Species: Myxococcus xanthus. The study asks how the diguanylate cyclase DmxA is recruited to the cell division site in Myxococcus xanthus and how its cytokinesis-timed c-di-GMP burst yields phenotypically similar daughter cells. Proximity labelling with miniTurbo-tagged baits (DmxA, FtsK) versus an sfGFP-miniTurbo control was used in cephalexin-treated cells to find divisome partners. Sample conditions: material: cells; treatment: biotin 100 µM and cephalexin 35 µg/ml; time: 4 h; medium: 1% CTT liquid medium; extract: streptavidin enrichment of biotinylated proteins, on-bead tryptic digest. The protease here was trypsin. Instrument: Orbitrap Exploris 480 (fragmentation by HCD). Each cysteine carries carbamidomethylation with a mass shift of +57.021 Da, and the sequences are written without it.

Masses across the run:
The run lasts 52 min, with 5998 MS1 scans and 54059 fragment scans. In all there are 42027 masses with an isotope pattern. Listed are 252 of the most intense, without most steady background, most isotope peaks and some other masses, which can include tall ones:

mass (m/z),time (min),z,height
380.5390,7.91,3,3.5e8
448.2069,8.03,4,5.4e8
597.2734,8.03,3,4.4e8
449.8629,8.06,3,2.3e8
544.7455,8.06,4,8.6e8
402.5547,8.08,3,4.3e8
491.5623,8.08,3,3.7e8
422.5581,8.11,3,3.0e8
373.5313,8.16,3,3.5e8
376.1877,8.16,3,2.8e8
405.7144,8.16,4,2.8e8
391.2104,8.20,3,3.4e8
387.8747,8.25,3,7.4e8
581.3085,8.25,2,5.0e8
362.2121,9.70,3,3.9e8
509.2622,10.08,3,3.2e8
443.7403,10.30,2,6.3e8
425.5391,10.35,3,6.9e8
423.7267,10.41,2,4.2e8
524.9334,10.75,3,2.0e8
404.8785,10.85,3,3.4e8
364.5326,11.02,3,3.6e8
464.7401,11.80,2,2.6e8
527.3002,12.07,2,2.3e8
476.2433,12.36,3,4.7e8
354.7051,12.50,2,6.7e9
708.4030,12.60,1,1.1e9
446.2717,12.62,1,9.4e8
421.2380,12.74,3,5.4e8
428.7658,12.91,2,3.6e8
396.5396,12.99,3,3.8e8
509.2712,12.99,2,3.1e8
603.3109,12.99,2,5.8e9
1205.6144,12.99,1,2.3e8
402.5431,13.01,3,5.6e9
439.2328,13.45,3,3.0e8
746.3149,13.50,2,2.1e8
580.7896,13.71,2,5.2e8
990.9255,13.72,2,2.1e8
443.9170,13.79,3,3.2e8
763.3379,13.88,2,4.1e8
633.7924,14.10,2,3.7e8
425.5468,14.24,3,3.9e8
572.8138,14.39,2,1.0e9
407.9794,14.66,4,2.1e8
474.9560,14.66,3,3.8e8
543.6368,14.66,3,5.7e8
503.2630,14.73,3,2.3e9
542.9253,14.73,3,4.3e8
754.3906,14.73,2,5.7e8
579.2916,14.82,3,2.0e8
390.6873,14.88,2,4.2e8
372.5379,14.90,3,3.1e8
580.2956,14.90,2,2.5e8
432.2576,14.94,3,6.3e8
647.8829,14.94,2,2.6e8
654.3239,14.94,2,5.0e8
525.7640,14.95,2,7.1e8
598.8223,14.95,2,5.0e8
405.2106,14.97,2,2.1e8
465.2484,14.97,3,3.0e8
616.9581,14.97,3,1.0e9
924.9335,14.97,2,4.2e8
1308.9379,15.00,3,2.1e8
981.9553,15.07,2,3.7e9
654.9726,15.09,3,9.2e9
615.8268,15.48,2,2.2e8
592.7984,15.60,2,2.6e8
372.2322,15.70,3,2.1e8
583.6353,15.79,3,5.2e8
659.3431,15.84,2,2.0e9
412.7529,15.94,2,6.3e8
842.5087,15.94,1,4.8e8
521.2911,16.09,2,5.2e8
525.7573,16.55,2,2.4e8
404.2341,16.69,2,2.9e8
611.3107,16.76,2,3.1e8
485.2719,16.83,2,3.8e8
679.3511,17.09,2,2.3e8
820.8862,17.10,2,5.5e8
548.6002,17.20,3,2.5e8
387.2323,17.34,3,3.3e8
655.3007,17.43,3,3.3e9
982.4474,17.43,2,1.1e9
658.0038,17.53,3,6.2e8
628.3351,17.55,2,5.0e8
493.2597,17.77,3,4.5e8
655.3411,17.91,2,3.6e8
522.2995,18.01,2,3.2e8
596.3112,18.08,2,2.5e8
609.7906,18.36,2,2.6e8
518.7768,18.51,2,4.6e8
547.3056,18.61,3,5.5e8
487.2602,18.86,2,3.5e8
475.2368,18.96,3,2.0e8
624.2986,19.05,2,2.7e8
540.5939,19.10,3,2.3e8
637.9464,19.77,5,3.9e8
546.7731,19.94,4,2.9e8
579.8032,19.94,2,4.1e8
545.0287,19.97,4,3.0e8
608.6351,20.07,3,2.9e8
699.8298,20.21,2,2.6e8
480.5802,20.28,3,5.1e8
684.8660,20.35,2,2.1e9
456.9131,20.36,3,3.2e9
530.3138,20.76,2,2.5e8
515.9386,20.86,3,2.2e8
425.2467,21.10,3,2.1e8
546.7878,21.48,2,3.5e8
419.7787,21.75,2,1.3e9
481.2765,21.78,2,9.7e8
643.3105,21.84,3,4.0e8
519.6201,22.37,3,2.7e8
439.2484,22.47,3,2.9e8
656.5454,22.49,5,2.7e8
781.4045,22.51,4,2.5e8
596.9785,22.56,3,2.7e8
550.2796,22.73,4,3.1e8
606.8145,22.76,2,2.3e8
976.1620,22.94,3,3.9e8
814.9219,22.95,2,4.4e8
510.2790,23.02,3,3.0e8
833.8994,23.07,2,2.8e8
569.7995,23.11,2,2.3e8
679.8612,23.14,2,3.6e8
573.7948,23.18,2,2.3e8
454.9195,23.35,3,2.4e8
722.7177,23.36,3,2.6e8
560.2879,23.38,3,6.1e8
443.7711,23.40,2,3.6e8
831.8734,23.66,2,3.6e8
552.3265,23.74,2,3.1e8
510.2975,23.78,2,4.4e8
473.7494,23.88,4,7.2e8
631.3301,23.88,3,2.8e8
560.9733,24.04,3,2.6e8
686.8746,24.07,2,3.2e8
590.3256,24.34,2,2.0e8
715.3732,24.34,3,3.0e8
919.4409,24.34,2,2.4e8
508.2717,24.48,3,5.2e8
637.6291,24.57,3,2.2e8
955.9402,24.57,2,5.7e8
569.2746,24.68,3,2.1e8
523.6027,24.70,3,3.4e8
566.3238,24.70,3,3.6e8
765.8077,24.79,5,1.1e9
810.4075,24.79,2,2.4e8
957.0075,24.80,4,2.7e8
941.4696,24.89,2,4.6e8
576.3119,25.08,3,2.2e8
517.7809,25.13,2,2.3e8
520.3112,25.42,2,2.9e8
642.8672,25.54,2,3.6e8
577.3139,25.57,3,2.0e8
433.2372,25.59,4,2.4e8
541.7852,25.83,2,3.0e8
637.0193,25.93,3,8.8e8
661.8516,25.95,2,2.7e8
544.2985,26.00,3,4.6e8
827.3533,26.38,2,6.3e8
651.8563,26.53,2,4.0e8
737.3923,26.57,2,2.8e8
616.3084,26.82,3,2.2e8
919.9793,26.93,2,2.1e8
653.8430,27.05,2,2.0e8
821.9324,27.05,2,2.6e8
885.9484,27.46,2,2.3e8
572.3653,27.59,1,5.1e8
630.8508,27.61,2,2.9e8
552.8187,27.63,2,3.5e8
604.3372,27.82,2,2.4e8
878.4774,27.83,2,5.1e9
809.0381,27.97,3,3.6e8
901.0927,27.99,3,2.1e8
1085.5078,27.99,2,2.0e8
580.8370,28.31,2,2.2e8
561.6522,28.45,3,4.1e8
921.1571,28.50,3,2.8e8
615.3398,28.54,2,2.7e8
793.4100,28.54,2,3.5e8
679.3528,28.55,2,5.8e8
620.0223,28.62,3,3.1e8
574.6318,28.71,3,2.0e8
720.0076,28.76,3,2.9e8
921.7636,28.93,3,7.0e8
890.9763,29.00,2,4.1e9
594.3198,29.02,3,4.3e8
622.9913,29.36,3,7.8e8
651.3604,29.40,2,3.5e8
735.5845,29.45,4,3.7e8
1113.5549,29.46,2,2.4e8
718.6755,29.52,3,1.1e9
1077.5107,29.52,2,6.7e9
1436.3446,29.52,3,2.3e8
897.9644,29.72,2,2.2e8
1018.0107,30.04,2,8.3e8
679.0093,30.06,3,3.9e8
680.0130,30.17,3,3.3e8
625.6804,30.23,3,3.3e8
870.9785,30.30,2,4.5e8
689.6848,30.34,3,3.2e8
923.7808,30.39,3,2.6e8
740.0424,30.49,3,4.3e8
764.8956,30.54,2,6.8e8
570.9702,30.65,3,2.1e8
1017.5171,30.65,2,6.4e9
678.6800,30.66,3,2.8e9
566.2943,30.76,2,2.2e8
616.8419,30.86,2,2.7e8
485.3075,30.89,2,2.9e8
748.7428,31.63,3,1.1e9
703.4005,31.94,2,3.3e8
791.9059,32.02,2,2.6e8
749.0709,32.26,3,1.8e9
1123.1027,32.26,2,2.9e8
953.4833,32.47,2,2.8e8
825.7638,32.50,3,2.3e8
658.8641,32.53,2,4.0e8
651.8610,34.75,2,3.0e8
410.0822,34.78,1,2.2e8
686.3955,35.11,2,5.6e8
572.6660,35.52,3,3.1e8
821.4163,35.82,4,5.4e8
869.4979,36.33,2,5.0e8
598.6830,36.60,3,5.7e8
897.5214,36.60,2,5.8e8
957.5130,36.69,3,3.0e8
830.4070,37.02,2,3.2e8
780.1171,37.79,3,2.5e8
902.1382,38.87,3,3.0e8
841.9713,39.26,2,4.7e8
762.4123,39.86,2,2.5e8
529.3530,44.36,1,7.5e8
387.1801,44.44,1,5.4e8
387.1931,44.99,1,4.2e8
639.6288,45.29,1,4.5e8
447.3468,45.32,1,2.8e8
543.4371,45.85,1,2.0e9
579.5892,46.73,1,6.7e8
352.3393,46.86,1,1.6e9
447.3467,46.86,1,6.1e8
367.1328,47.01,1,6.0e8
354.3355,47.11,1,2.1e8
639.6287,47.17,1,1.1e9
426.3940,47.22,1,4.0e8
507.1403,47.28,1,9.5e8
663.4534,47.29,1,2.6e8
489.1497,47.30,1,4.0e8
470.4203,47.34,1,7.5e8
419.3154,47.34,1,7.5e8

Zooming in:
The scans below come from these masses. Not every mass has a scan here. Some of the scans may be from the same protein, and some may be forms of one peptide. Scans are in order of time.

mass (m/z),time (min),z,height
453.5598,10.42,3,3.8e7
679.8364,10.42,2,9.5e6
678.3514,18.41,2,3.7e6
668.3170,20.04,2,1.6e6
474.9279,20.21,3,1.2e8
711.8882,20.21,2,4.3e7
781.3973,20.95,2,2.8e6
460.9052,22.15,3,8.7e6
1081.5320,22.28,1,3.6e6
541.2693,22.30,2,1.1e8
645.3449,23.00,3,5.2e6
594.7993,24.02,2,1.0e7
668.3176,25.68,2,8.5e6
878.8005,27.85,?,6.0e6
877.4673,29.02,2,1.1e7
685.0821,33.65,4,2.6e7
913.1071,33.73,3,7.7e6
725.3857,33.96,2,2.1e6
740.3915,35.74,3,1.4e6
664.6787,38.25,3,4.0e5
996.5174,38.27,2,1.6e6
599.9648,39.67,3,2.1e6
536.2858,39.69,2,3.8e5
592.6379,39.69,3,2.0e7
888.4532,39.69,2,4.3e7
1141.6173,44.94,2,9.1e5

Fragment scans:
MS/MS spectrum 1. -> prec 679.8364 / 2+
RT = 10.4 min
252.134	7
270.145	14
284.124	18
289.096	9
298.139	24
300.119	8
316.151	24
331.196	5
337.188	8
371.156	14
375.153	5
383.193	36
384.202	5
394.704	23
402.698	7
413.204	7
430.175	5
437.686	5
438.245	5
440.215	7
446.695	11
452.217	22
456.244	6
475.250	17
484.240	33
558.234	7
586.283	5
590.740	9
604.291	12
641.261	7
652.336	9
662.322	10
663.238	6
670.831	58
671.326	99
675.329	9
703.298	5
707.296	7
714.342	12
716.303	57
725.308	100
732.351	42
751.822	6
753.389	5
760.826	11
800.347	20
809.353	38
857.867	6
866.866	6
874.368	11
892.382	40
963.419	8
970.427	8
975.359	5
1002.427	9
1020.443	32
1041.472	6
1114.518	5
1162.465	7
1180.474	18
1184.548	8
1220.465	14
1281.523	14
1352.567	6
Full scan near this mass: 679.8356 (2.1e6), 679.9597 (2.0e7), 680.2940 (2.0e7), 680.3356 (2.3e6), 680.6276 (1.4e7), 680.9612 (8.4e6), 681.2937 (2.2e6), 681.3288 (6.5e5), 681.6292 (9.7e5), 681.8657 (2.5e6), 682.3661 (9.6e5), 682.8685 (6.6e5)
Call: QVLDDAREGAER 90%
Source protein: histidine kinase (MXAN_0612, Q1DEP3)
Explained peaks: 394.704 (y7 2+), 452.217 (y8 2+ +D), 456.244 (b4), 1184.548 (b11), 1114.518 (y10-NH3), 670.831 (precursor-H2O 2+), 671.326 (precursor-NH3 2+)

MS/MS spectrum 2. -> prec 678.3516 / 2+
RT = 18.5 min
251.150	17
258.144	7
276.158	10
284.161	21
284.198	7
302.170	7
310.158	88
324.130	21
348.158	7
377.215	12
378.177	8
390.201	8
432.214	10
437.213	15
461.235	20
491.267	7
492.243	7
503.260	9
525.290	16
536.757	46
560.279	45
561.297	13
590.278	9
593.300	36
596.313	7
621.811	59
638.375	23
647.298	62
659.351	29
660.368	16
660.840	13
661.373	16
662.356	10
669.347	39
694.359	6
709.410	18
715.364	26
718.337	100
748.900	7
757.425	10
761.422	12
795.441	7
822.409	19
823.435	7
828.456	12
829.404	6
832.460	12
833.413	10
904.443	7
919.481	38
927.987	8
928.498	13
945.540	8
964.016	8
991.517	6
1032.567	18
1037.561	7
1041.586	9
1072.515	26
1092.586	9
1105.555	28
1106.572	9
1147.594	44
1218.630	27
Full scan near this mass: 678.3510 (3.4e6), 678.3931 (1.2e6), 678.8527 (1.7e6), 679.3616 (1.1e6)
Call: HADISAVVADTTR 99%
Source protein: Cytochrome P450 family protein (MXAN_4919, Q1D2P8)
Explained peaks: 377.215 (y3 +TTR), 492.243 (y4 +D), 662.356 (y6 +VA), 761.422 (y7 +V), 832.460 (y8 +A), 919.481 (y9 +S), 1032.567 (y10 +I), 1147.594 (y11 +D), 1218.630 (y12 +A), 324.130 (b3 +HAD), 437.213 (b4 +I), 694.359 (b7 +SAV), 669.347 (precursor-H2O 2+), 258.144 (int SAV)

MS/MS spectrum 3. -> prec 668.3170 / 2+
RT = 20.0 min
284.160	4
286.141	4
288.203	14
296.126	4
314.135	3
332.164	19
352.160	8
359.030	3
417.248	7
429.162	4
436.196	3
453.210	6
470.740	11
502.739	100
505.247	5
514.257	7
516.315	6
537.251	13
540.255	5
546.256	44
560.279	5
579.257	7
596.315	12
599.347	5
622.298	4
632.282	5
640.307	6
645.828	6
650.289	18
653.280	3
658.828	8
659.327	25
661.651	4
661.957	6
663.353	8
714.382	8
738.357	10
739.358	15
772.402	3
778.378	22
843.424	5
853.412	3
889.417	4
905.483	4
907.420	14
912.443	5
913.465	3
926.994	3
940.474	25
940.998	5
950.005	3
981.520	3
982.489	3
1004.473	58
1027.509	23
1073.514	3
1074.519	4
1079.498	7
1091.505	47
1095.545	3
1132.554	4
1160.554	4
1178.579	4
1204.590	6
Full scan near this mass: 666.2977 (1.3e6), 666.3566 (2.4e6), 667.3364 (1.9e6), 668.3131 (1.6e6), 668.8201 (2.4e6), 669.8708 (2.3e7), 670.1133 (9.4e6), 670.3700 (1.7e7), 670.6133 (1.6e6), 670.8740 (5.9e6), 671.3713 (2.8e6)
Call: MLSPEDM[Oxidation]VELR 99%
Source protein: histidine kinase (MXAN_0612, Q1DEP3)
Explained peaks: 288.203 (y2 +LR), 417.248 (y3 +E), 516.315 (y4 +V), 663.353 (y5 +M[Oxidation]), 778.378 (y6 +D), 907.420 (y7 +E), 1004.473 (y8 +P), 502.739 (y8 2+), 1091.505 (y9 +S), 546.256 (y9 2+), 1204.590 (y10 +L), 332.164 (b3 +MLS), 714.382 (y6-CH4SO), 843.424 (y7-CH4SO), 889.417 (y7-H2O), 940.474 (y8-CH4SO), 470.740 (y8-CH4SO 2+), 1027.509 (y9-CH4SO), 514.257 (y9-CH4SO 2+), 537.251 (y9-H2O 2+), 540.255 (b5-H2O), 296.126 (int SPE-H2O), 314.135 (int SPE), 429.162 (int SPED)

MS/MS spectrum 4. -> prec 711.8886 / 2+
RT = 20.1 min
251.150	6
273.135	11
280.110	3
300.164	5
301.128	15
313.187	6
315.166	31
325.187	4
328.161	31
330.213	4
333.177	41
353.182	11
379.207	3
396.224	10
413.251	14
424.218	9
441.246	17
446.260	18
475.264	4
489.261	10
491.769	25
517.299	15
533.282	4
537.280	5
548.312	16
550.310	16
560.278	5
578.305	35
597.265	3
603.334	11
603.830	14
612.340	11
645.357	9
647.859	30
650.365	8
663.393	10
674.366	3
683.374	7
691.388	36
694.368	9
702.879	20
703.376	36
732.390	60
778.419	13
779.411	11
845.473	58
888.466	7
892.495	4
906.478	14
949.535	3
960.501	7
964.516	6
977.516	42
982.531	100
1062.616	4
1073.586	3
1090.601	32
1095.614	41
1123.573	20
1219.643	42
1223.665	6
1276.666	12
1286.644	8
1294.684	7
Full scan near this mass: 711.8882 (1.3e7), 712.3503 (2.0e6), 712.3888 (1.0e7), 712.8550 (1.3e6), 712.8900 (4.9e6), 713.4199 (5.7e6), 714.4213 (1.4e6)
Call: GAAQLHLSQALEGK 99%
Source protein: histidine kinase (MXAN_0612, Q1DEP3)
Explained peaks: 333.177 (y3 +EGK), 446.260 (y4 +L), 517.299 (y5 +A), 645.357 (y6 +Q), 732.390 (y7 +S), 845.473 (y8 +L), 982.531 (y9 +H), 491.769 (y9 2+), 1095.614 (y10 +L), 548.312 (y10 2+), 1223.665 (y11 +Q), 612.340 (y11 2+), 647.859 (y12 2+ +A), 683.374 (y13 2+ +A), 328.161 (b4), 441.246 (b5 +L), 578.305 (b6 +H), 691.388 (b7 +L), 778.419 (b8 +S), 906.478 (b9 +Q), 977.516 (b10 +A), 489.261 (b10 2+), 1090.601 (b11 +L), 1219.643 (b12 +E), 1276.666 (b13 +G), 315.166 (y3-H2O), 964.516 (y9-H2O), 603.334 (y11-H2O 2+), 603.830 (y11-NH3 2+), 424.218 (b5-NH3), 674.366 (b7-NH3), 888.466 (b9-H2O), 300.164 (a4), 413.251 (a5), 550.310 (a6), 663.393 (a7), 702.879 (precursor-H2O 2+), 703.376 (precursor-NH3 2+), 251.150 (int LH), 313.187 (int AQL), 379.207 (int QLH)

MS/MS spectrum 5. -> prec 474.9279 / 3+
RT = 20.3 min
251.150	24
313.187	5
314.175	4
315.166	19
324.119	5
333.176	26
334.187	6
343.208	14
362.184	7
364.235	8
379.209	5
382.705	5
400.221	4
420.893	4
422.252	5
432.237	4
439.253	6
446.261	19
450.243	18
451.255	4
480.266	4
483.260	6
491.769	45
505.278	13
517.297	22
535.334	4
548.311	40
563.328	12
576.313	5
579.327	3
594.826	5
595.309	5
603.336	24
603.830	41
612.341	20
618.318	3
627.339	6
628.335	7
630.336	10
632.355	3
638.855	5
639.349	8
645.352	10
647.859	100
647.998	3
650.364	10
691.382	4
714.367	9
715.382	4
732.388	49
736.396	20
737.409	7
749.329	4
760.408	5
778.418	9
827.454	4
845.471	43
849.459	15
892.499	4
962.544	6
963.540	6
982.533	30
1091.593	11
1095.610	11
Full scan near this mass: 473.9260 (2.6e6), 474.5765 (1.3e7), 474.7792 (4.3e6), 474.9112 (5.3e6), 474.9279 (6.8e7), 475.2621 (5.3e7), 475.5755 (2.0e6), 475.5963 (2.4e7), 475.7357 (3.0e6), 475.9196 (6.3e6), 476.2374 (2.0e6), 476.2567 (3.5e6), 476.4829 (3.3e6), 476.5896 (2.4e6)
The same neutral mass as scan 4, at another charge and at about the same time. Recurring here: that scan's y7, y8, y9, y9 2+, y10, y10 2+, y11 2+ and y12 2+.
Call: GAAQLHLSQALEGK 99%
Source protein: histidine kinase (MXAN_0612, Q1DEP3)
Explained peaks: 333.176 (y3 +EGK), 446.261 (y4 +L), 517.297 (y5 +A), 645.352 (y6 +Q), 732.388 (y7 +S), 845.471 (y8 +L), 982.533 (y9 +H), 491.769 (y9 2+), 1095.610 (y10 +L), 548.311 (y10 2+), 612.341 (y11 2+ +Q), 647.859 (y12 2+ +A), 691.382 (b7), 778.418 (b8 +S), 315.166 (y3-H2O), 627.339 (y6-H2O), 628.335 (y6-NH3), 314.175 (y6-H2O 2+), 827.454 (y8-H2O), 483.260 (y9-NH3 2+), 603.336 (y11-H2O 2+), 603.830 (y11-NH3 2+), 638.855 (y12-H2O 2+), 639.349 (y12-NH3 2+), 760.408 (b8-H2O), 251.150 (int LH), 313.187 (int AQL), 364.235 (int LHL), 379.209 (int QLH), 400.221 (int LSQA), 450.243 (int AQLH)

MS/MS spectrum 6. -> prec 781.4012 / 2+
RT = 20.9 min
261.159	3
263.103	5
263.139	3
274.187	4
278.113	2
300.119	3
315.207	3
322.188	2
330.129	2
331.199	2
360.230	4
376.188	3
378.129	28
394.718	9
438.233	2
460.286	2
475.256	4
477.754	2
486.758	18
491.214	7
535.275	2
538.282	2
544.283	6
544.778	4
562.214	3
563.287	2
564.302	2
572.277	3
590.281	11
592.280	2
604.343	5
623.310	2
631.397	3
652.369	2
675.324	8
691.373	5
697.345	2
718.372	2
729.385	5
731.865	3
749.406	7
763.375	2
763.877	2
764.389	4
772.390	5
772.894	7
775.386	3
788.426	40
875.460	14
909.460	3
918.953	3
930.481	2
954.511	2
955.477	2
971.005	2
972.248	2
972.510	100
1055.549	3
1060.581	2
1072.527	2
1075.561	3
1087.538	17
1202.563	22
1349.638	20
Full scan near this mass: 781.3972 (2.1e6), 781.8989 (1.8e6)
Call: VLFDDPSPSGSSVVR 90%
Source protein: DNA-binding protein (BHS09_24885, A0AAE6KU25)
Explained peaks: 274.187 (y2 +VR), 460.286 (y4 +SV), 604.343 (y6 +GS), 691.373 (y7 +S), 788.426 (y8 +P), 394.718 (y8 2+), 875.460 (y9 +S), 438.233 (y9 2+), 972.510 (y10 +P), 486.758 (y10 2+), 1087.538 (y11 +D), 1202.563 (y12 +D), 1349.638 (y13 +F), 675.324 (y13 2+), 731.865 (y14 2+ +L), 360.230 (b3 +VLF), 475.256 (b4 +D), 590.281 (b5 +D), 954.511 (y10-H2O), 955.477 (y10-NH3), 477.754 (y10-H2O 2+), 535.275 (y11-H2O 2+), 572.277 (b5-H2O), 772.390 (precursor-H2O 2+), 772.894 (precursor-NH3 2+), 261.159 (int LF), 263.103 (int FD), 300.119 (int DPS), 376.188 (int LFD), 378.129 (int FDD), 491.214 (int LFDD)

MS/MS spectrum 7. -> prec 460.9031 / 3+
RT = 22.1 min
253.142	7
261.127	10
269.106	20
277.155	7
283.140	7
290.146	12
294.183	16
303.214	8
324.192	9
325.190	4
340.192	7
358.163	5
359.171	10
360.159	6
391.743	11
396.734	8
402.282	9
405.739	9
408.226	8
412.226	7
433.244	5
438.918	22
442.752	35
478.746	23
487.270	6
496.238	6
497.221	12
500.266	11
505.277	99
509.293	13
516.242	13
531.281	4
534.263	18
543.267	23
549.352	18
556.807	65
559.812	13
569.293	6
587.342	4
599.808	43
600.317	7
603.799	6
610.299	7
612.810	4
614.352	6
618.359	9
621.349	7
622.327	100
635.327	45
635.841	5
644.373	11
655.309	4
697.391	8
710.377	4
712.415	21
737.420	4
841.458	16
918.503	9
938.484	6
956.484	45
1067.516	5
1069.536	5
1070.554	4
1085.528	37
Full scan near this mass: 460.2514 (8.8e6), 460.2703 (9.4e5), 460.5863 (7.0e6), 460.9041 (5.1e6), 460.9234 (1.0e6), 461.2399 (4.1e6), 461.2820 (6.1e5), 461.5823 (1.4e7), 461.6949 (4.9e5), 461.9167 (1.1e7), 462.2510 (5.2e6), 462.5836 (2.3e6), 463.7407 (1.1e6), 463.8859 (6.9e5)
Call: HMLDLVRPEDR 90%
Source protein: histidine kinase (MXAN_0612, Q1DEP3)
Explained peaks: 290.146 (y2 +DR), 516.242 (y4 +PE), 442.752 (y7 2+ +LVR), 500.266 (y8 2+ +D), 556.807 (y9 2+ +L), 622.327 (y10 2+ +M), 269.106 (b2 +HM), 497.221 (b4 +LD), 610.299 (b5 +L), 433.244 (b7 2+ +VR), 603.799 (b10 2+ +PED), 360.159 (int MLD)
Likely co-fragmented peptide: IALEDEYFVKR/3 at m/z 461.58, with 303.214 (y2), 402.282 (y3), 549.352 (y4), 712.415 (y5), 841.458 (y6), 956.484 (y7), 1085.528 (y8)

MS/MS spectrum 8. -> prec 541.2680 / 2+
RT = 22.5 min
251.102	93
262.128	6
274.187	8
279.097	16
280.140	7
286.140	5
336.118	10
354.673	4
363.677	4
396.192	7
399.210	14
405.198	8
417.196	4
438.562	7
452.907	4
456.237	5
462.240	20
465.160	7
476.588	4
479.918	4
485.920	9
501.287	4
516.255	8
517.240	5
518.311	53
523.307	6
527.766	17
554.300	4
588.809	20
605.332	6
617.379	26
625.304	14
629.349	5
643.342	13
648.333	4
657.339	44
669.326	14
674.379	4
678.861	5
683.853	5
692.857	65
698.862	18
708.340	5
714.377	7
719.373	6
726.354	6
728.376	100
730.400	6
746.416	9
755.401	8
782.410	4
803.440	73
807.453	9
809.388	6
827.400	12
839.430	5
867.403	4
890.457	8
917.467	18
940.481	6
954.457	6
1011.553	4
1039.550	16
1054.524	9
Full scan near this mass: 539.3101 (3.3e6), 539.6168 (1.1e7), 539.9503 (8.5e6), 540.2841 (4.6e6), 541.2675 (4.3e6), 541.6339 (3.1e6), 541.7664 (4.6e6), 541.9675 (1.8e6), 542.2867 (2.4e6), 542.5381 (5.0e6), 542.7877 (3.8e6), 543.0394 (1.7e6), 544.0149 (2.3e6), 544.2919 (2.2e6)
Call: DYGEVPFVR 99%
Source protein: histidine kinase (MXAN_0612, Q1DEP3)
Explained peaks: 274.187 (y2 +VR), 518.311 (y4 +PF), 617.379 (y5 +V), 746.416 (y6 +E), 803.440 (y7 +G), 279.097 (b2 +DY), 336.118 (b3 +G), 465.160 (b4 +E), 501.287 (y4-NH3), 251.102 (a2), 286.140 (int GEV)

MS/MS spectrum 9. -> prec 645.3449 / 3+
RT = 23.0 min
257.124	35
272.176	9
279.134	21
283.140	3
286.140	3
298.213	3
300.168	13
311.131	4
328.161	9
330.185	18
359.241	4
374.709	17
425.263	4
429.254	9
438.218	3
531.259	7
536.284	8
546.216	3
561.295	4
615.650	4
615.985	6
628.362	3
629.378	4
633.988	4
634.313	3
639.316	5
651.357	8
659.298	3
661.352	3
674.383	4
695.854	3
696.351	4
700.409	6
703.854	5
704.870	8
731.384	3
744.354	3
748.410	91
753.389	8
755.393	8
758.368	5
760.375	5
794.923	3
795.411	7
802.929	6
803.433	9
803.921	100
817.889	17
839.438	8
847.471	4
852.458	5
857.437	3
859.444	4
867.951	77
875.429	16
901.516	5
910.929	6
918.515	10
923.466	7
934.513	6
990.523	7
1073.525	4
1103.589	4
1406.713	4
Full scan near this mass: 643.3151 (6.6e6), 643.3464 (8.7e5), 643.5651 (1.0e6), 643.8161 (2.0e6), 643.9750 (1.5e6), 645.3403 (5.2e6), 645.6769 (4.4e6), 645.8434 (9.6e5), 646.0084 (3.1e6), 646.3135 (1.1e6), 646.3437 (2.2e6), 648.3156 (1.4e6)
Call: VMVVVSDTGQGIPPEHLR 99%
Source protein: histidine kinase (MXAN_0612, Q1DEP3)
Explained peaks: 425.263 (y3 +HLR), 651.357 (y5 +PE), 748.410 (y6 +P), 374.709 (y6 2+), 918.515 (y8 +GI), 1103.589 (y10 +GQ), 1406.713 (y13 +SDT), 703.854 (y13 2+), 753.389 (y14 2+ +V), 802.929 (y15 2+ +V), 852.458 (y16 2+ +V), 330.185 (b3 +VMV), 429.254 (b4 +V), 1073.525 (b11), 731.384 (y6-NH3), 298.213 (int VVV), 803.433 (y15 2+ isotope)

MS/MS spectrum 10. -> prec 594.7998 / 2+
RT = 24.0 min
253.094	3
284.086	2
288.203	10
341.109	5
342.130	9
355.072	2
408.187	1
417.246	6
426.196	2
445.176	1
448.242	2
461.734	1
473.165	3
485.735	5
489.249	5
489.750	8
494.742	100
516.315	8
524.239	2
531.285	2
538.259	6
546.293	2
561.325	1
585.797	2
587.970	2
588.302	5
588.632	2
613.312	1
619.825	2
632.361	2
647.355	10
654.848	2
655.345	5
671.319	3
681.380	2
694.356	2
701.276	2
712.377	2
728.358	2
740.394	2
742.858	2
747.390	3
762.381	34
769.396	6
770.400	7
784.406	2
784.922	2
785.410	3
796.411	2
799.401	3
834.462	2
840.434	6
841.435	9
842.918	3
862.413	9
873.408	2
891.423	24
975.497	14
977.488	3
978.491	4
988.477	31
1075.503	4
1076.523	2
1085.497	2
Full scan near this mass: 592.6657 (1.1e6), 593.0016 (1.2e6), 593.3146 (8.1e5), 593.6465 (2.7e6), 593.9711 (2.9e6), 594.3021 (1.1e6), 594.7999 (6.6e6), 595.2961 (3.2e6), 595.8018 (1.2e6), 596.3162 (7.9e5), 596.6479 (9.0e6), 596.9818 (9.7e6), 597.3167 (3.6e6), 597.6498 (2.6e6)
Relative to scan 3, the neutral mass is about 147.03 Da lighter. Recurring here: scan 3's y2, y3 and y4.
Call: LSPEDMVELR 99%
Source protein: histidine kinase (MXAN_0612, Q1DEP3)
Explained peaks: 288.203 (y2 +LR), 417.246 (y3 +E), 516.315 (y4 +V), 647.355 (y5 +M), 762.381 (y6 +D), 891.423 (y7 +E), 988.477 (y8 +P), 494.742 (y8 2+), 1075.503 (y9 +S), 538.259 (y9 2+), 873.408 (y7-H2O), 485.735 (y8-H2O 2+), 524.239 (b5-H2O), 585.797 (precursor-H2O 2+), 342.130 (int PED)

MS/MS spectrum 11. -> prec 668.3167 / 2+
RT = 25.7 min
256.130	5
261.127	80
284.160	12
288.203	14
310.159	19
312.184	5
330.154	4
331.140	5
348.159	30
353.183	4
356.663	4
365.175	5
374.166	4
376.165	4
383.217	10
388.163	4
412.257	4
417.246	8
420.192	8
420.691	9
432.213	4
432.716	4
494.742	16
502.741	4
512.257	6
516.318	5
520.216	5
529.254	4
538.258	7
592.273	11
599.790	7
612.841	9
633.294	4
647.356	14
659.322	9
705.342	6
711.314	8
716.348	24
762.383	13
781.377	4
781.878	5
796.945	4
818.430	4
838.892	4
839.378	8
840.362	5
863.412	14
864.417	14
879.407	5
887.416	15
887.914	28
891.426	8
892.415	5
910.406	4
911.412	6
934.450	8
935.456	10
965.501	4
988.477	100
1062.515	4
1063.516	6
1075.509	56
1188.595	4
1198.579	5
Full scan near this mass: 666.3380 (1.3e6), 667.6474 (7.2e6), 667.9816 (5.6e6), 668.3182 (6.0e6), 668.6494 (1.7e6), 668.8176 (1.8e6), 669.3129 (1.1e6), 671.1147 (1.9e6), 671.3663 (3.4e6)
The same precursor as scan 3, but 6 min later. A modification may sit on another residue here, which would move the fragments between the two sites. Shared peaks include that scan's y2, y3 and y4.
Call: M[Oxidation]LSPEDMVELR 99%
Source protein: histidine kinase (MXAN_0612, Q1DEP3)
Explained peaks: 288.203 (y2 +LR), 417.246 (y3 +E), 516.318 (y4 +V), 647.356 (y5 +M), 762.383 (y6 +D), 891.426 (y7 +E), 988.477 (y8 +P), 494.742 (y8 2+), 1075.509 (y9 +S), 538.258 (y9 2+), 1188.595 (y10 +L), 261.127 (b2 +M[Oxidation]L), 348.159 (b3 +S), 529.254 (y9-H2O 2+), 284.160 (b3-CH4SO)

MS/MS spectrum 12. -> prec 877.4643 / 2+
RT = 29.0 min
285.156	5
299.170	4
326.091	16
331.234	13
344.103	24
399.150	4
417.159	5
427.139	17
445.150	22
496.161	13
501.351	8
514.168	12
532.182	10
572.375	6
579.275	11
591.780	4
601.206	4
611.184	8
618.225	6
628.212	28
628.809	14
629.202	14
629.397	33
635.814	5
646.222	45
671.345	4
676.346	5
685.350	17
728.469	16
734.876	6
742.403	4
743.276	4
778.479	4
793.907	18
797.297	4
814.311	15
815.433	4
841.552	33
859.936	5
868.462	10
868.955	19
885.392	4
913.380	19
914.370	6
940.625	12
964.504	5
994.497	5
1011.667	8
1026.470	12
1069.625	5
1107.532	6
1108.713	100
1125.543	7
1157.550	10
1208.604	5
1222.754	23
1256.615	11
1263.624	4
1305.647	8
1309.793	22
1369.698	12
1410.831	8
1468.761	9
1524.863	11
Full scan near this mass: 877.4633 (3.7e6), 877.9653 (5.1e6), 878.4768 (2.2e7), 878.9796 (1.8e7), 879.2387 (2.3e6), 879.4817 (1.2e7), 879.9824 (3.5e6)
Call: not identified

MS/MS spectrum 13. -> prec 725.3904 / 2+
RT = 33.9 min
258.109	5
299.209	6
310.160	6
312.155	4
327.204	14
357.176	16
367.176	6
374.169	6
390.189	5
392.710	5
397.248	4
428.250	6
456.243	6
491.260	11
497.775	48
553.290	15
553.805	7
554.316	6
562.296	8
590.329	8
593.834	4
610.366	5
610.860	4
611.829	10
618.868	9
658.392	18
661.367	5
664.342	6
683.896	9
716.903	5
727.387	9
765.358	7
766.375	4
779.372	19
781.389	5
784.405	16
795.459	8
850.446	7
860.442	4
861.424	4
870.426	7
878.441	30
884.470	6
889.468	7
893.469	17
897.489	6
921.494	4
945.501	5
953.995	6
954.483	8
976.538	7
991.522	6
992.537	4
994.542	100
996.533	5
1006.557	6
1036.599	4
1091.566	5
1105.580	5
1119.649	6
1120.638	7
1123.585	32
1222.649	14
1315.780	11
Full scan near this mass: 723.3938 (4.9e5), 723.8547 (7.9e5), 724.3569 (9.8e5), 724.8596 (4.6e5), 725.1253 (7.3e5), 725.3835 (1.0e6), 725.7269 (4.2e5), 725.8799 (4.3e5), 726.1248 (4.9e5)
Call: GAVVEPLGHVSAASR 99%
Source protein: histidine kinase (MXAN_0612, Q1DEP3)
Explained peaks: 491.260 (y5), 590.329 (y6 +V), 727.387 (y7 +H), 784.405 (y8 +G), 392.710 (y8 2+), 897.489 (y9 +L), 994.542 (y10 +P), 497.775 (y10 2+), 1123.585 (y11 +E), 562.296 (y11 2+), 1222.649 (y12 +V), 611.829 (y12 2+), 661.367 (y13 2+ +V), 327.204 (b4), 456.243 (b5 +E), 553.290 (b6 +P), 976.538 (y10-H2O), 1105.580 (y11-H2O), 299.209 (a4), 428.250 (a5)

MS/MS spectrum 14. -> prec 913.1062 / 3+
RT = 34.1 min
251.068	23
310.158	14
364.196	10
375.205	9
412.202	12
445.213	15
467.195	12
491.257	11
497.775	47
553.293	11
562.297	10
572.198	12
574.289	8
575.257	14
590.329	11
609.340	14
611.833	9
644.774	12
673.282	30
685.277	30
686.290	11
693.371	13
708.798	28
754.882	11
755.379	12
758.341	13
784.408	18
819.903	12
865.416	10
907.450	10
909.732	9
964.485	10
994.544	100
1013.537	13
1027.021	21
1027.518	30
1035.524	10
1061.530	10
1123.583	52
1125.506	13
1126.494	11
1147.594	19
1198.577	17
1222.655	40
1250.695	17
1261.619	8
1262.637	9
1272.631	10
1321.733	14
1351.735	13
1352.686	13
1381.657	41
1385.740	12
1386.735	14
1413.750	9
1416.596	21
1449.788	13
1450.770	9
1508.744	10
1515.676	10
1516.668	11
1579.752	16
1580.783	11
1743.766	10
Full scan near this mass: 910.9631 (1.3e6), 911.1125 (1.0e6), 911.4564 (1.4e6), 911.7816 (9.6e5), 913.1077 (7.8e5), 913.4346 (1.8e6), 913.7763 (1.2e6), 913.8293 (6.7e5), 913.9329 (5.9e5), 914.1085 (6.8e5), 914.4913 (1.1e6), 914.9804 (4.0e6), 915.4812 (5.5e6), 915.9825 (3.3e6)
Compared with scan 13, this peptide measures about 1287.53 Da heavier. Recurring here: scan 13's y6, y8, y10, y10 2+, y11, y11 2+, y12 and y12 2+. Moved by the same mass: scan 13's b5 to 1743.766 (b16 here).
Call: MMGHDLPDDLYGAVVEPLGHVSAASR 90%
Source protein: histidine kinase (MXAN_0612, Q1DEP3)
Explained peaks: 491.257 (y5), 590.329 (y6 +V), 364.196 (y7 2+ +H), 784.408 (y8 +G), 994.544 (y10 +PL), 497.775 (y10 2+), 1123.583 (y11 +E), 562.297 (y11 2+), 1222.655 (y12 +V), 611.833 (y12 2+), 1321.733 (y13 +V), 1449.788 (y15 +GA), 1027.021 (y20 2+), 572.198 (b5), 685.277 (b6 +L), 644.774 (b11 2+), 673.282 (b12 2+ +G), 1416.596 (b13 +A), 708.798 (b13 2+), 1515.676 (b14 +V), 758.341 (b14 2+), 1743.766 (b16 +VE), 553.293 (y11-H2O 2+), 1027.518 (y20 2+ isotope), 1516.668 (b14 isotope)

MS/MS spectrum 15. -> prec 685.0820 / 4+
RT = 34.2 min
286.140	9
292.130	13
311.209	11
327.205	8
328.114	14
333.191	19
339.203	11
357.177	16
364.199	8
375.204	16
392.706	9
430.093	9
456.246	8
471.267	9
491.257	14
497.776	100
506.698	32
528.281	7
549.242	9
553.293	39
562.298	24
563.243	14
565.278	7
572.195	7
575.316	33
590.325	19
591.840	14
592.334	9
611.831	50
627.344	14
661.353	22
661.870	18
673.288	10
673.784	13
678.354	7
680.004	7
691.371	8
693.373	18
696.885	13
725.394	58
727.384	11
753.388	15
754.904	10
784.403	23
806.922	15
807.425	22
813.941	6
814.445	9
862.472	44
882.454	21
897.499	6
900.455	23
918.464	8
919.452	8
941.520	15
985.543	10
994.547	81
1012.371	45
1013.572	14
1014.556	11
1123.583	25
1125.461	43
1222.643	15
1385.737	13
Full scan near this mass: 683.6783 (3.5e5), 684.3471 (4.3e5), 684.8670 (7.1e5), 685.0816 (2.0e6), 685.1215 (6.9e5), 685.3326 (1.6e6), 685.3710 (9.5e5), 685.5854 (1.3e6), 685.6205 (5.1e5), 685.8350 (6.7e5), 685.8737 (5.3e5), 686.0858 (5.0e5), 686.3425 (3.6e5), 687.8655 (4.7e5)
The same neutral mass as scan 14, in a different charge state and at about the same time. The peaks in common include scan 14's y7 2+, y8, y10, y10 2+, y11, y11 2+, y12 and y12 2+.
Call: MMGHDLPDDLYGAVVEPLGHVSAASR 99%
Source protein: histidine kinase (MXAN_0612, Q1DEP3)
Explained peaks: 333.191 (y3 +ASR), 491.257 (y5 +SA), 590.325 (y6 +V), 727.384 (y7 +H), 364.199 (y7 2+), 784.403 (y8 +G), 392.706 (y8 2+), 897.499 (y9 +L), 994.547 (y10 +P), 497.776 (y10 2+), 1123.583 (y11 +E), 562.298 (y11 2+), 375.204 (y11 3+), 1222.643 (y12 +V), 611.831 (y12 2+), 661.353 (y13 2+ +V), 696.885 (y14 2+ +A), 725.394 (y15 2+ +G), 806.922 (y16 2+ +Y), 572.195 (b5), 1012.371 (b9), 506.698 (b9 2+), 1125.461 (b10 +L), 563.243 (b10 2+), 673.288 (b12 2+ +YG), 553.293 (y11-H2O 2+), 292.130 (int YGA), 327.205 (int GAVV), 328.114 (int PDD), 673.784 (b12 2+ isotope), 807.425 (y16 2+ isotope)
Likely co-fragmented peptide: ADVAAHITGTVWK/2 at m/z 684.87, with 286.140 (b3), 357.177 (b4), 678.354 (b7), 941.520 (y8)

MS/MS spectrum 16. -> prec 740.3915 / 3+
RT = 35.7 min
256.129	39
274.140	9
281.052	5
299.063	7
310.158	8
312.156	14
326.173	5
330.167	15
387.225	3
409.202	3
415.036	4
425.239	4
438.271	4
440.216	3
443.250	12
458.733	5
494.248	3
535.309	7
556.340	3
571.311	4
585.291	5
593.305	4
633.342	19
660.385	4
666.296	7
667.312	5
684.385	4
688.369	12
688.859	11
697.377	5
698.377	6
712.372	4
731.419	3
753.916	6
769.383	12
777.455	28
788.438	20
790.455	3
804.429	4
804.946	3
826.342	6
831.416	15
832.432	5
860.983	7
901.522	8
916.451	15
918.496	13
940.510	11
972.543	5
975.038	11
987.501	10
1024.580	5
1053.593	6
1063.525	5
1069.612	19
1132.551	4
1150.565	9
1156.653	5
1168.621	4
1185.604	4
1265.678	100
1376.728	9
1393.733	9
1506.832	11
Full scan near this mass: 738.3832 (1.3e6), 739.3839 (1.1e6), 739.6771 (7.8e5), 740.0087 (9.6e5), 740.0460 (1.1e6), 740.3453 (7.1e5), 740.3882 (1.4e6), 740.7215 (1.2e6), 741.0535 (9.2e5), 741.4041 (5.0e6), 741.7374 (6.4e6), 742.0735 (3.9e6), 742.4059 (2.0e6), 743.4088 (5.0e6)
Call: ARSEEPVFFSPALGAWVVTR 90%
Source protein: Cytochrome P450 family protein (MXAN_4919, Q1D2P8)
Explained peaks: 660.385 (y5), 731.419 (y6 +A), 788.438 (y7 +G), 901.522 (y8 +L), 1069.612 (y10 +PA), 535.309 (y10 2+), 1156.653 (y11 +S), 769.383 (b7), 916.451 (b8 +F), 458.733 (b8 2+), 1063.525 (b9 +F), 1150.565 (b10 +S), 987.501 (y18-H2O 2+), 1132.551 (b10-H2O), 256.129 (int SPA), 326.173 (int EPV)

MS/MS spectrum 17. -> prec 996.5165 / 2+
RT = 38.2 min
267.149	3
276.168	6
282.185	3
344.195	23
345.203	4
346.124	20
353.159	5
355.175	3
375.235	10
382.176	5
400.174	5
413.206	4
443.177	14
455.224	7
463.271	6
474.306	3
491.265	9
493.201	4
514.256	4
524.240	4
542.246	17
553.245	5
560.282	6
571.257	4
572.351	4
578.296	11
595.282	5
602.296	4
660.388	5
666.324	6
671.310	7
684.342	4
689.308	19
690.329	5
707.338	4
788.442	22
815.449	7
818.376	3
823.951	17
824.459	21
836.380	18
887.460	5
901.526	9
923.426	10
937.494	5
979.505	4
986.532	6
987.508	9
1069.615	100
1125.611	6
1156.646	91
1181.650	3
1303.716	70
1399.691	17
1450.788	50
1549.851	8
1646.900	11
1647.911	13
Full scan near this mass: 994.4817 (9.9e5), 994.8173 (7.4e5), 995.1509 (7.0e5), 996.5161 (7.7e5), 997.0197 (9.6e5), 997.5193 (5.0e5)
Against scan 16, this peptide measures about 227.13 Da lighter. Recurring here: that scan's y5, y7, y8, y10 and y11. Moved by the same mass: scan 16's b7 to 542.246 (b5 here), b8 to 689.308 (b6 here), b9 to 836.380 (b7 here).
Call: SEEPVFFSPALGAWVVTR 99%
Source protein: Cytochrome P450 family protein (MXAN_4919, Q1D2P8)
Explained peaks: 276.168 (y2 +TR), 375.235 (y3 +V), 474.306 (y4 +V), 660.388 (y5 +W), 788.442 (y7 +GA), 901.526 (y8 +L), 1069.615 (y10 +PA), 1156.646 (y11 +S), 1303.716 (y12 +F), 1450.788 (y13 +F), 1549.851 (y14 +V), 1646.900 (y15 +P), 823.951 (y15 2+), 346.124 (b3 +SEE), 443.177 (b4 +P), 542.246 (b5 +V), 689.308 (b6 +F), 836.380 (b7 +F), 815.449 (y15-NH3 2+), 524.240 (b5-H2O), 671.310 (b6-H2O), 818.376 (b7-H2O), 987.508 (precursor-H2O 2+), 344.195 (int PVF), 382.176 (int FFS), 491.265 (int PVFF), 578.296 (int PVFFS), 824.459 (y15 2+ isotope), 1647.911 (y15 isotope)

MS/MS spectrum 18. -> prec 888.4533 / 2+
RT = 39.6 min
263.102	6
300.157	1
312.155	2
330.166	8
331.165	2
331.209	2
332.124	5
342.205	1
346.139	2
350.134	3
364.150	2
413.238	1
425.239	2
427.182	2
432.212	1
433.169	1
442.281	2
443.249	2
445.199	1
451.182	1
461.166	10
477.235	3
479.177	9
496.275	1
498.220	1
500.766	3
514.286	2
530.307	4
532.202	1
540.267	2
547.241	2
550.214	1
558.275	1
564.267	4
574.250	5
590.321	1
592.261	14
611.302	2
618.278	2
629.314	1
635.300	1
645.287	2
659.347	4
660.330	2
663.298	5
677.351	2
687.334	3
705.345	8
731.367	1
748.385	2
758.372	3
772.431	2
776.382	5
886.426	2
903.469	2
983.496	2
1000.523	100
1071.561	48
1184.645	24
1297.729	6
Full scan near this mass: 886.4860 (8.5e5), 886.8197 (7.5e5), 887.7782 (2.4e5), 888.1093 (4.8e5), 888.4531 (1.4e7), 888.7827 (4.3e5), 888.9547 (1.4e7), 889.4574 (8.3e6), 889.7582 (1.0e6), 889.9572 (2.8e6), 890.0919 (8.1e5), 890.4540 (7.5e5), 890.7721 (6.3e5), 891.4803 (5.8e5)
Call: DFSELLAPMLEAQGVR 99%
Source protein: histidine kinase (MXAN_0612, Q1DEP3)
Explained peaks: 331.209 (y3 +GVR), 530.307 (y5 +AQ), 659.347 (y6 +E), 772.431 (y7 +L), 903.469 (y8 +M), 1000.523 (y9 +P), 500.766 (y9 2+), 1071.561 (y10 +A), 1184.645 (y11 +L), 1297.729 (y12 +L), 263.102 (b2 +DF), 350.134 (b3 +S), 479.177 (b4 +E), 592.261 (b5 +L), 705.345 (b6 +L), 776.382 (b7 +A), 983.496 (y9-NH3), 332.124 (b3-H2O), 461.166 (b4-H2O), 574.250 (b5-H2O), 687.334 (b6-H2O), 758.372 (b7-H2O), 451.182 (a4), 564.267 (a5), 677.351 (a6), 748.385 (a7), 312.155 (int SEL-H2O), 330.166 (int SEL), 346.139 (int FSE-H2O), 364.150 (int FSE), 443.249 (int SELL), 477.235 (int FSEL)

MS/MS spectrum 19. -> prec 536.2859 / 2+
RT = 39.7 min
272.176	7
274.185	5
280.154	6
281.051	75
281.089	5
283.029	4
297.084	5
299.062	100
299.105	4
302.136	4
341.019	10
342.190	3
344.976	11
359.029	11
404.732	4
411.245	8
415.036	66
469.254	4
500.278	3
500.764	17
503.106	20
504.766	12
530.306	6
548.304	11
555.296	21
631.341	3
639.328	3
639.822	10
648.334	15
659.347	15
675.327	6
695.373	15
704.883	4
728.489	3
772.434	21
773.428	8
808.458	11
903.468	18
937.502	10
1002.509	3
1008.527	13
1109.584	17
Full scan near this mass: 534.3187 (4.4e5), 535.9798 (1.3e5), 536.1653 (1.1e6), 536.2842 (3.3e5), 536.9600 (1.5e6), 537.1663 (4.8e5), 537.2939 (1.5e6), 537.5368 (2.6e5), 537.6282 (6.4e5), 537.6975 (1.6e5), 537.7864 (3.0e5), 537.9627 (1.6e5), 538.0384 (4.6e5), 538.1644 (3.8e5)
Compared with scan 18, the neutral mass is about 704.33 Da lighter. The two peak together, so the shorter may have broken off the longer in the ion source. The peaks in common include scan 18's y5, y6, y7, y8 and y9 2+.
Call: APMLEAQGVR 90%
Source protein: histidine kinase (MXAN_0612, Q1DEP3)
Explained peaks: 274.185 (y2 +VR), 530.306 (y5 +AQG), 659.347 (y6 +E), 772.434 (y7 +L), 903.468 (y8 +M), 500.764 (y9 2+ +P)

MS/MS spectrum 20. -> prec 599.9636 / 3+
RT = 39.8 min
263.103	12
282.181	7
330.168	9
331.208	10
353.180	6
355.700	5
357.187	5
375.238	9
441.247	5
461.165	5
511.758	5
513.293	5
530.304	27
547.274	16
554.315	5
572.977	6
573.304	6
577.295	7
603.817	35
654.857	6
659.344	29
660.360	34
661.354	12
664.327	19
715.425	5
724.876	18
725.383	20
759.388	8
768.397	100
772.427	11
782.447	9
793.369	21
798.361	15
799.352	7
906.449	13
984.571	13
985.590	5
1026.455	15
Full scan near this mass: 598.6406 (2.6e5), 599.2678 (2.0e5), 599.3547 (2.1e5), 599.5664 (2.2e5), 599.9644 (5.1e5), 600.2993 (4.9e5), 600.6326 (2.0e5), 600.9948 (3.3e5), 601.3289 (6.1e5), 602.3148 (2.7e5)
Call: no confident match

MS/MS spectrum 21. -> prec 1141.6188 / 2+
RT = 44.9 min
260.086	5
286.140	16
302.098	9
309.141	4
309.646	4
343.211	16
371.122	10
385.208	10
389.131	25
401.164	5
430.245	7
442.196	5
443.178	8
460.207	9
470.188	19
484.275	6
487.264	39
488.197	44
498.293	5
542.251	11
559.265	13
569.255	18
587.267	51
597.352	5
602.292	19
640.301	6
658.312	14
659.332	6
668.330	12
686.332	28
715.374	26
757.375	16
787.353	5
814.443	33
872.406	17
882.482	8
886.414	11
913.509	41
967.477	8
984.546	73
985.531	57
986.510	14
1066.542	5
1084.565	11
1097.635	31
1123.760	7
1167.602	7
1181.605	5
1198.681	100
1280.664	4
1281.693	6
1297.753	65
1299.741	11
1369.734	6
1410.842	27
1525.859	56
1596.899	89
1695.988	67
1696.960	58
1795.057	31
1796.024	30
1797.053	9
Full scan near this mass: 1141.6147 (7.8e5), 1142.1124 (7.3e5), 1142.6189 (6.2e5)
Call: SDGEVVVADLVTLAVVLDGSPAR 99%
Source protein: histidine kinase (MXAN_0612, Q1DEP3)
Explained peaks: 343.211 (y3 +PAR), 430.245 (y4 +S), 487.264 (y5 +G), 602.292 (y6 +D), 715.374 (y7 +L), 814.443 (y8 +V), 913.509 (y9 +V), 984.546 (y10 +A), 1097.635 (y11 +L), 1198.681 (y12 +T), 1297.753 (y13 +V), 1410.842 (y14 +L), 1525.859 (y15 +D), 1596.899 (y16 +A), 1695.988 (y17 +V), 1795.057 (y18 +V), 260.086 (b3 +SDG), 389.131 (b4 +E), 488.197 (b5 +V), 587.267 (b6 +V), 686.332 (b7 +V), 757.375 (b8 +A), 872.406 (b9 +D), 1084.565 (b11 +LV), 1369.734 (b14 +TLA), 371.122 (b4-H2O), 470.188 (b5-H2O), 569.255 (b6-H2O), 668.330 (b7-H2O), 967.477 (b10-H2O), 1066.542 (b11-H2O), 1167.602 (b12-H2O), 1280.664 (b13-H2O), 460.207 (a5), 286.140 (int GEV), 302.098 (int DGE), 385.208 (int GEVV)

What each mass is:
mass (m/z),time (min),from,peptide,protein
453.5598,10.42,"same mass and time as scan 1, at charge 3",QVLDDAREGAER,histidine kinase (Q1DEP3)
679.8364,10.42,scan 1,QVLDDAREGAER,histidine kinase (Q1DEP3)
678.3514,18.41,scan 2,HADISAVVADTTR,Cytochrome P450 family protein (Q1D2P8)
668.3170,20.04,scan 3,MLSPEDM[Oxidation]VELR,histidine kinase (Q1DEP3)
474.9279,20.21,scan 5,GAAQLHLSQALEGK,histidine kinase (Q1DEP3)
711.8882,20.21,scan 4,GAAQLHLSQALEGK,histidine kinase (Q1DEP3)
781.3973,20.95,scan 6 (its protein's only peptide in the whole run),VLFDDPSPSGSSVVR,DNA-binding protein (A0AAE6KU25) (rests on one peptide)
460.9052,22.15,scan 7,HMLDLVRPEDR,histidine kinase (Q1DEP3)
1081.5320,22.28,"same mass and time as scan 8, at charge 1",DYGEVPFVR,histidine kinase (Q1DEP3)
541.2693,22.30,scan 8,DYGEVPFVR,histidine kinase (Q1DEP3)
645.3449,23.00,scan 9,VMVVVSDTGQGIPPEHLR,histidine kinase (Q1DEP3)
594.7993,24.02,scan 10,LSPEDMVELR,histidine kinase (Q1DEP3)
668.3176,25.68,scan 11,M[Oxidation]LSPEDMVELR,histidine kinase (Q1DEP3)
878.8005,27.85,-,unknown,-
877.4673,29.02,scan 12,unknown,-
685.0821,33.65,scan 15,MMGHDLPDDLYGAVVEPLGHVSAASR,histidine kinase (Q1DEP3)
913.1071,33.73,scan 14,MMGHDLPDDLYGAVVEPLGHVSAASR,histidine kinase (Q1DEP3)
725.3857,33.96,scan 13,GAVVEPLGHVSAASR,histidine kinase (Q1DEP3)
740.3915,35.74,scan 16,ARSEEPVFFSPALGAWVVTR,Cytochrome P450 family protein (Q1D2P8)
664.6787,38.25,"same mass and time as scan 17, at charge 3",SEEPVFFSPALGAWVVTR,Cytochrome P450 family protein (Q1D2P8)
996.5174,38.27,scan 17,SEEPVFFSPALGAWVVTR,Cytochrome P450 family protein (Q1D2P8)
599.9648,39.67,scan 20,unknown,-
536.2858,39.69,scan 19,APMLEAQGVR,histidine kinase (Q1DEP3)
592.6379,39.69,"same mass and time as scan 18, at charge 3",DFSELLAPMLEAQGVR,histidine kinase (Q1DEP3)
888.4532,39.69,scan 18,DFSELLAPMLEAQGVR,histidine kinase (Q1DEP3)
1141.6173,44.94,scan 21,SDGEVVVADLVTLAVVLDGSPAR,histidine kinase (Q1DEP3)

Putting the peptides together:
- Scans 1, 3, 4, 5, 7, 8, 9, 10, 11, 13, 14, 15, 18, 19 and 21: 12 peptides of histidine kinase (MXAN_0612, Q1DEP3). These scans cover residues 182-207, 272-287, 400-424, 437-459, 521-543, 591-599 and 642-659 of its 723 residues.
- Scans 2, 16 and 17: 3 peptides of Cytochrome P450 family protein (MXAN_4919, Q1D2P8). These scans cover residues 32-64 of its 421 residues.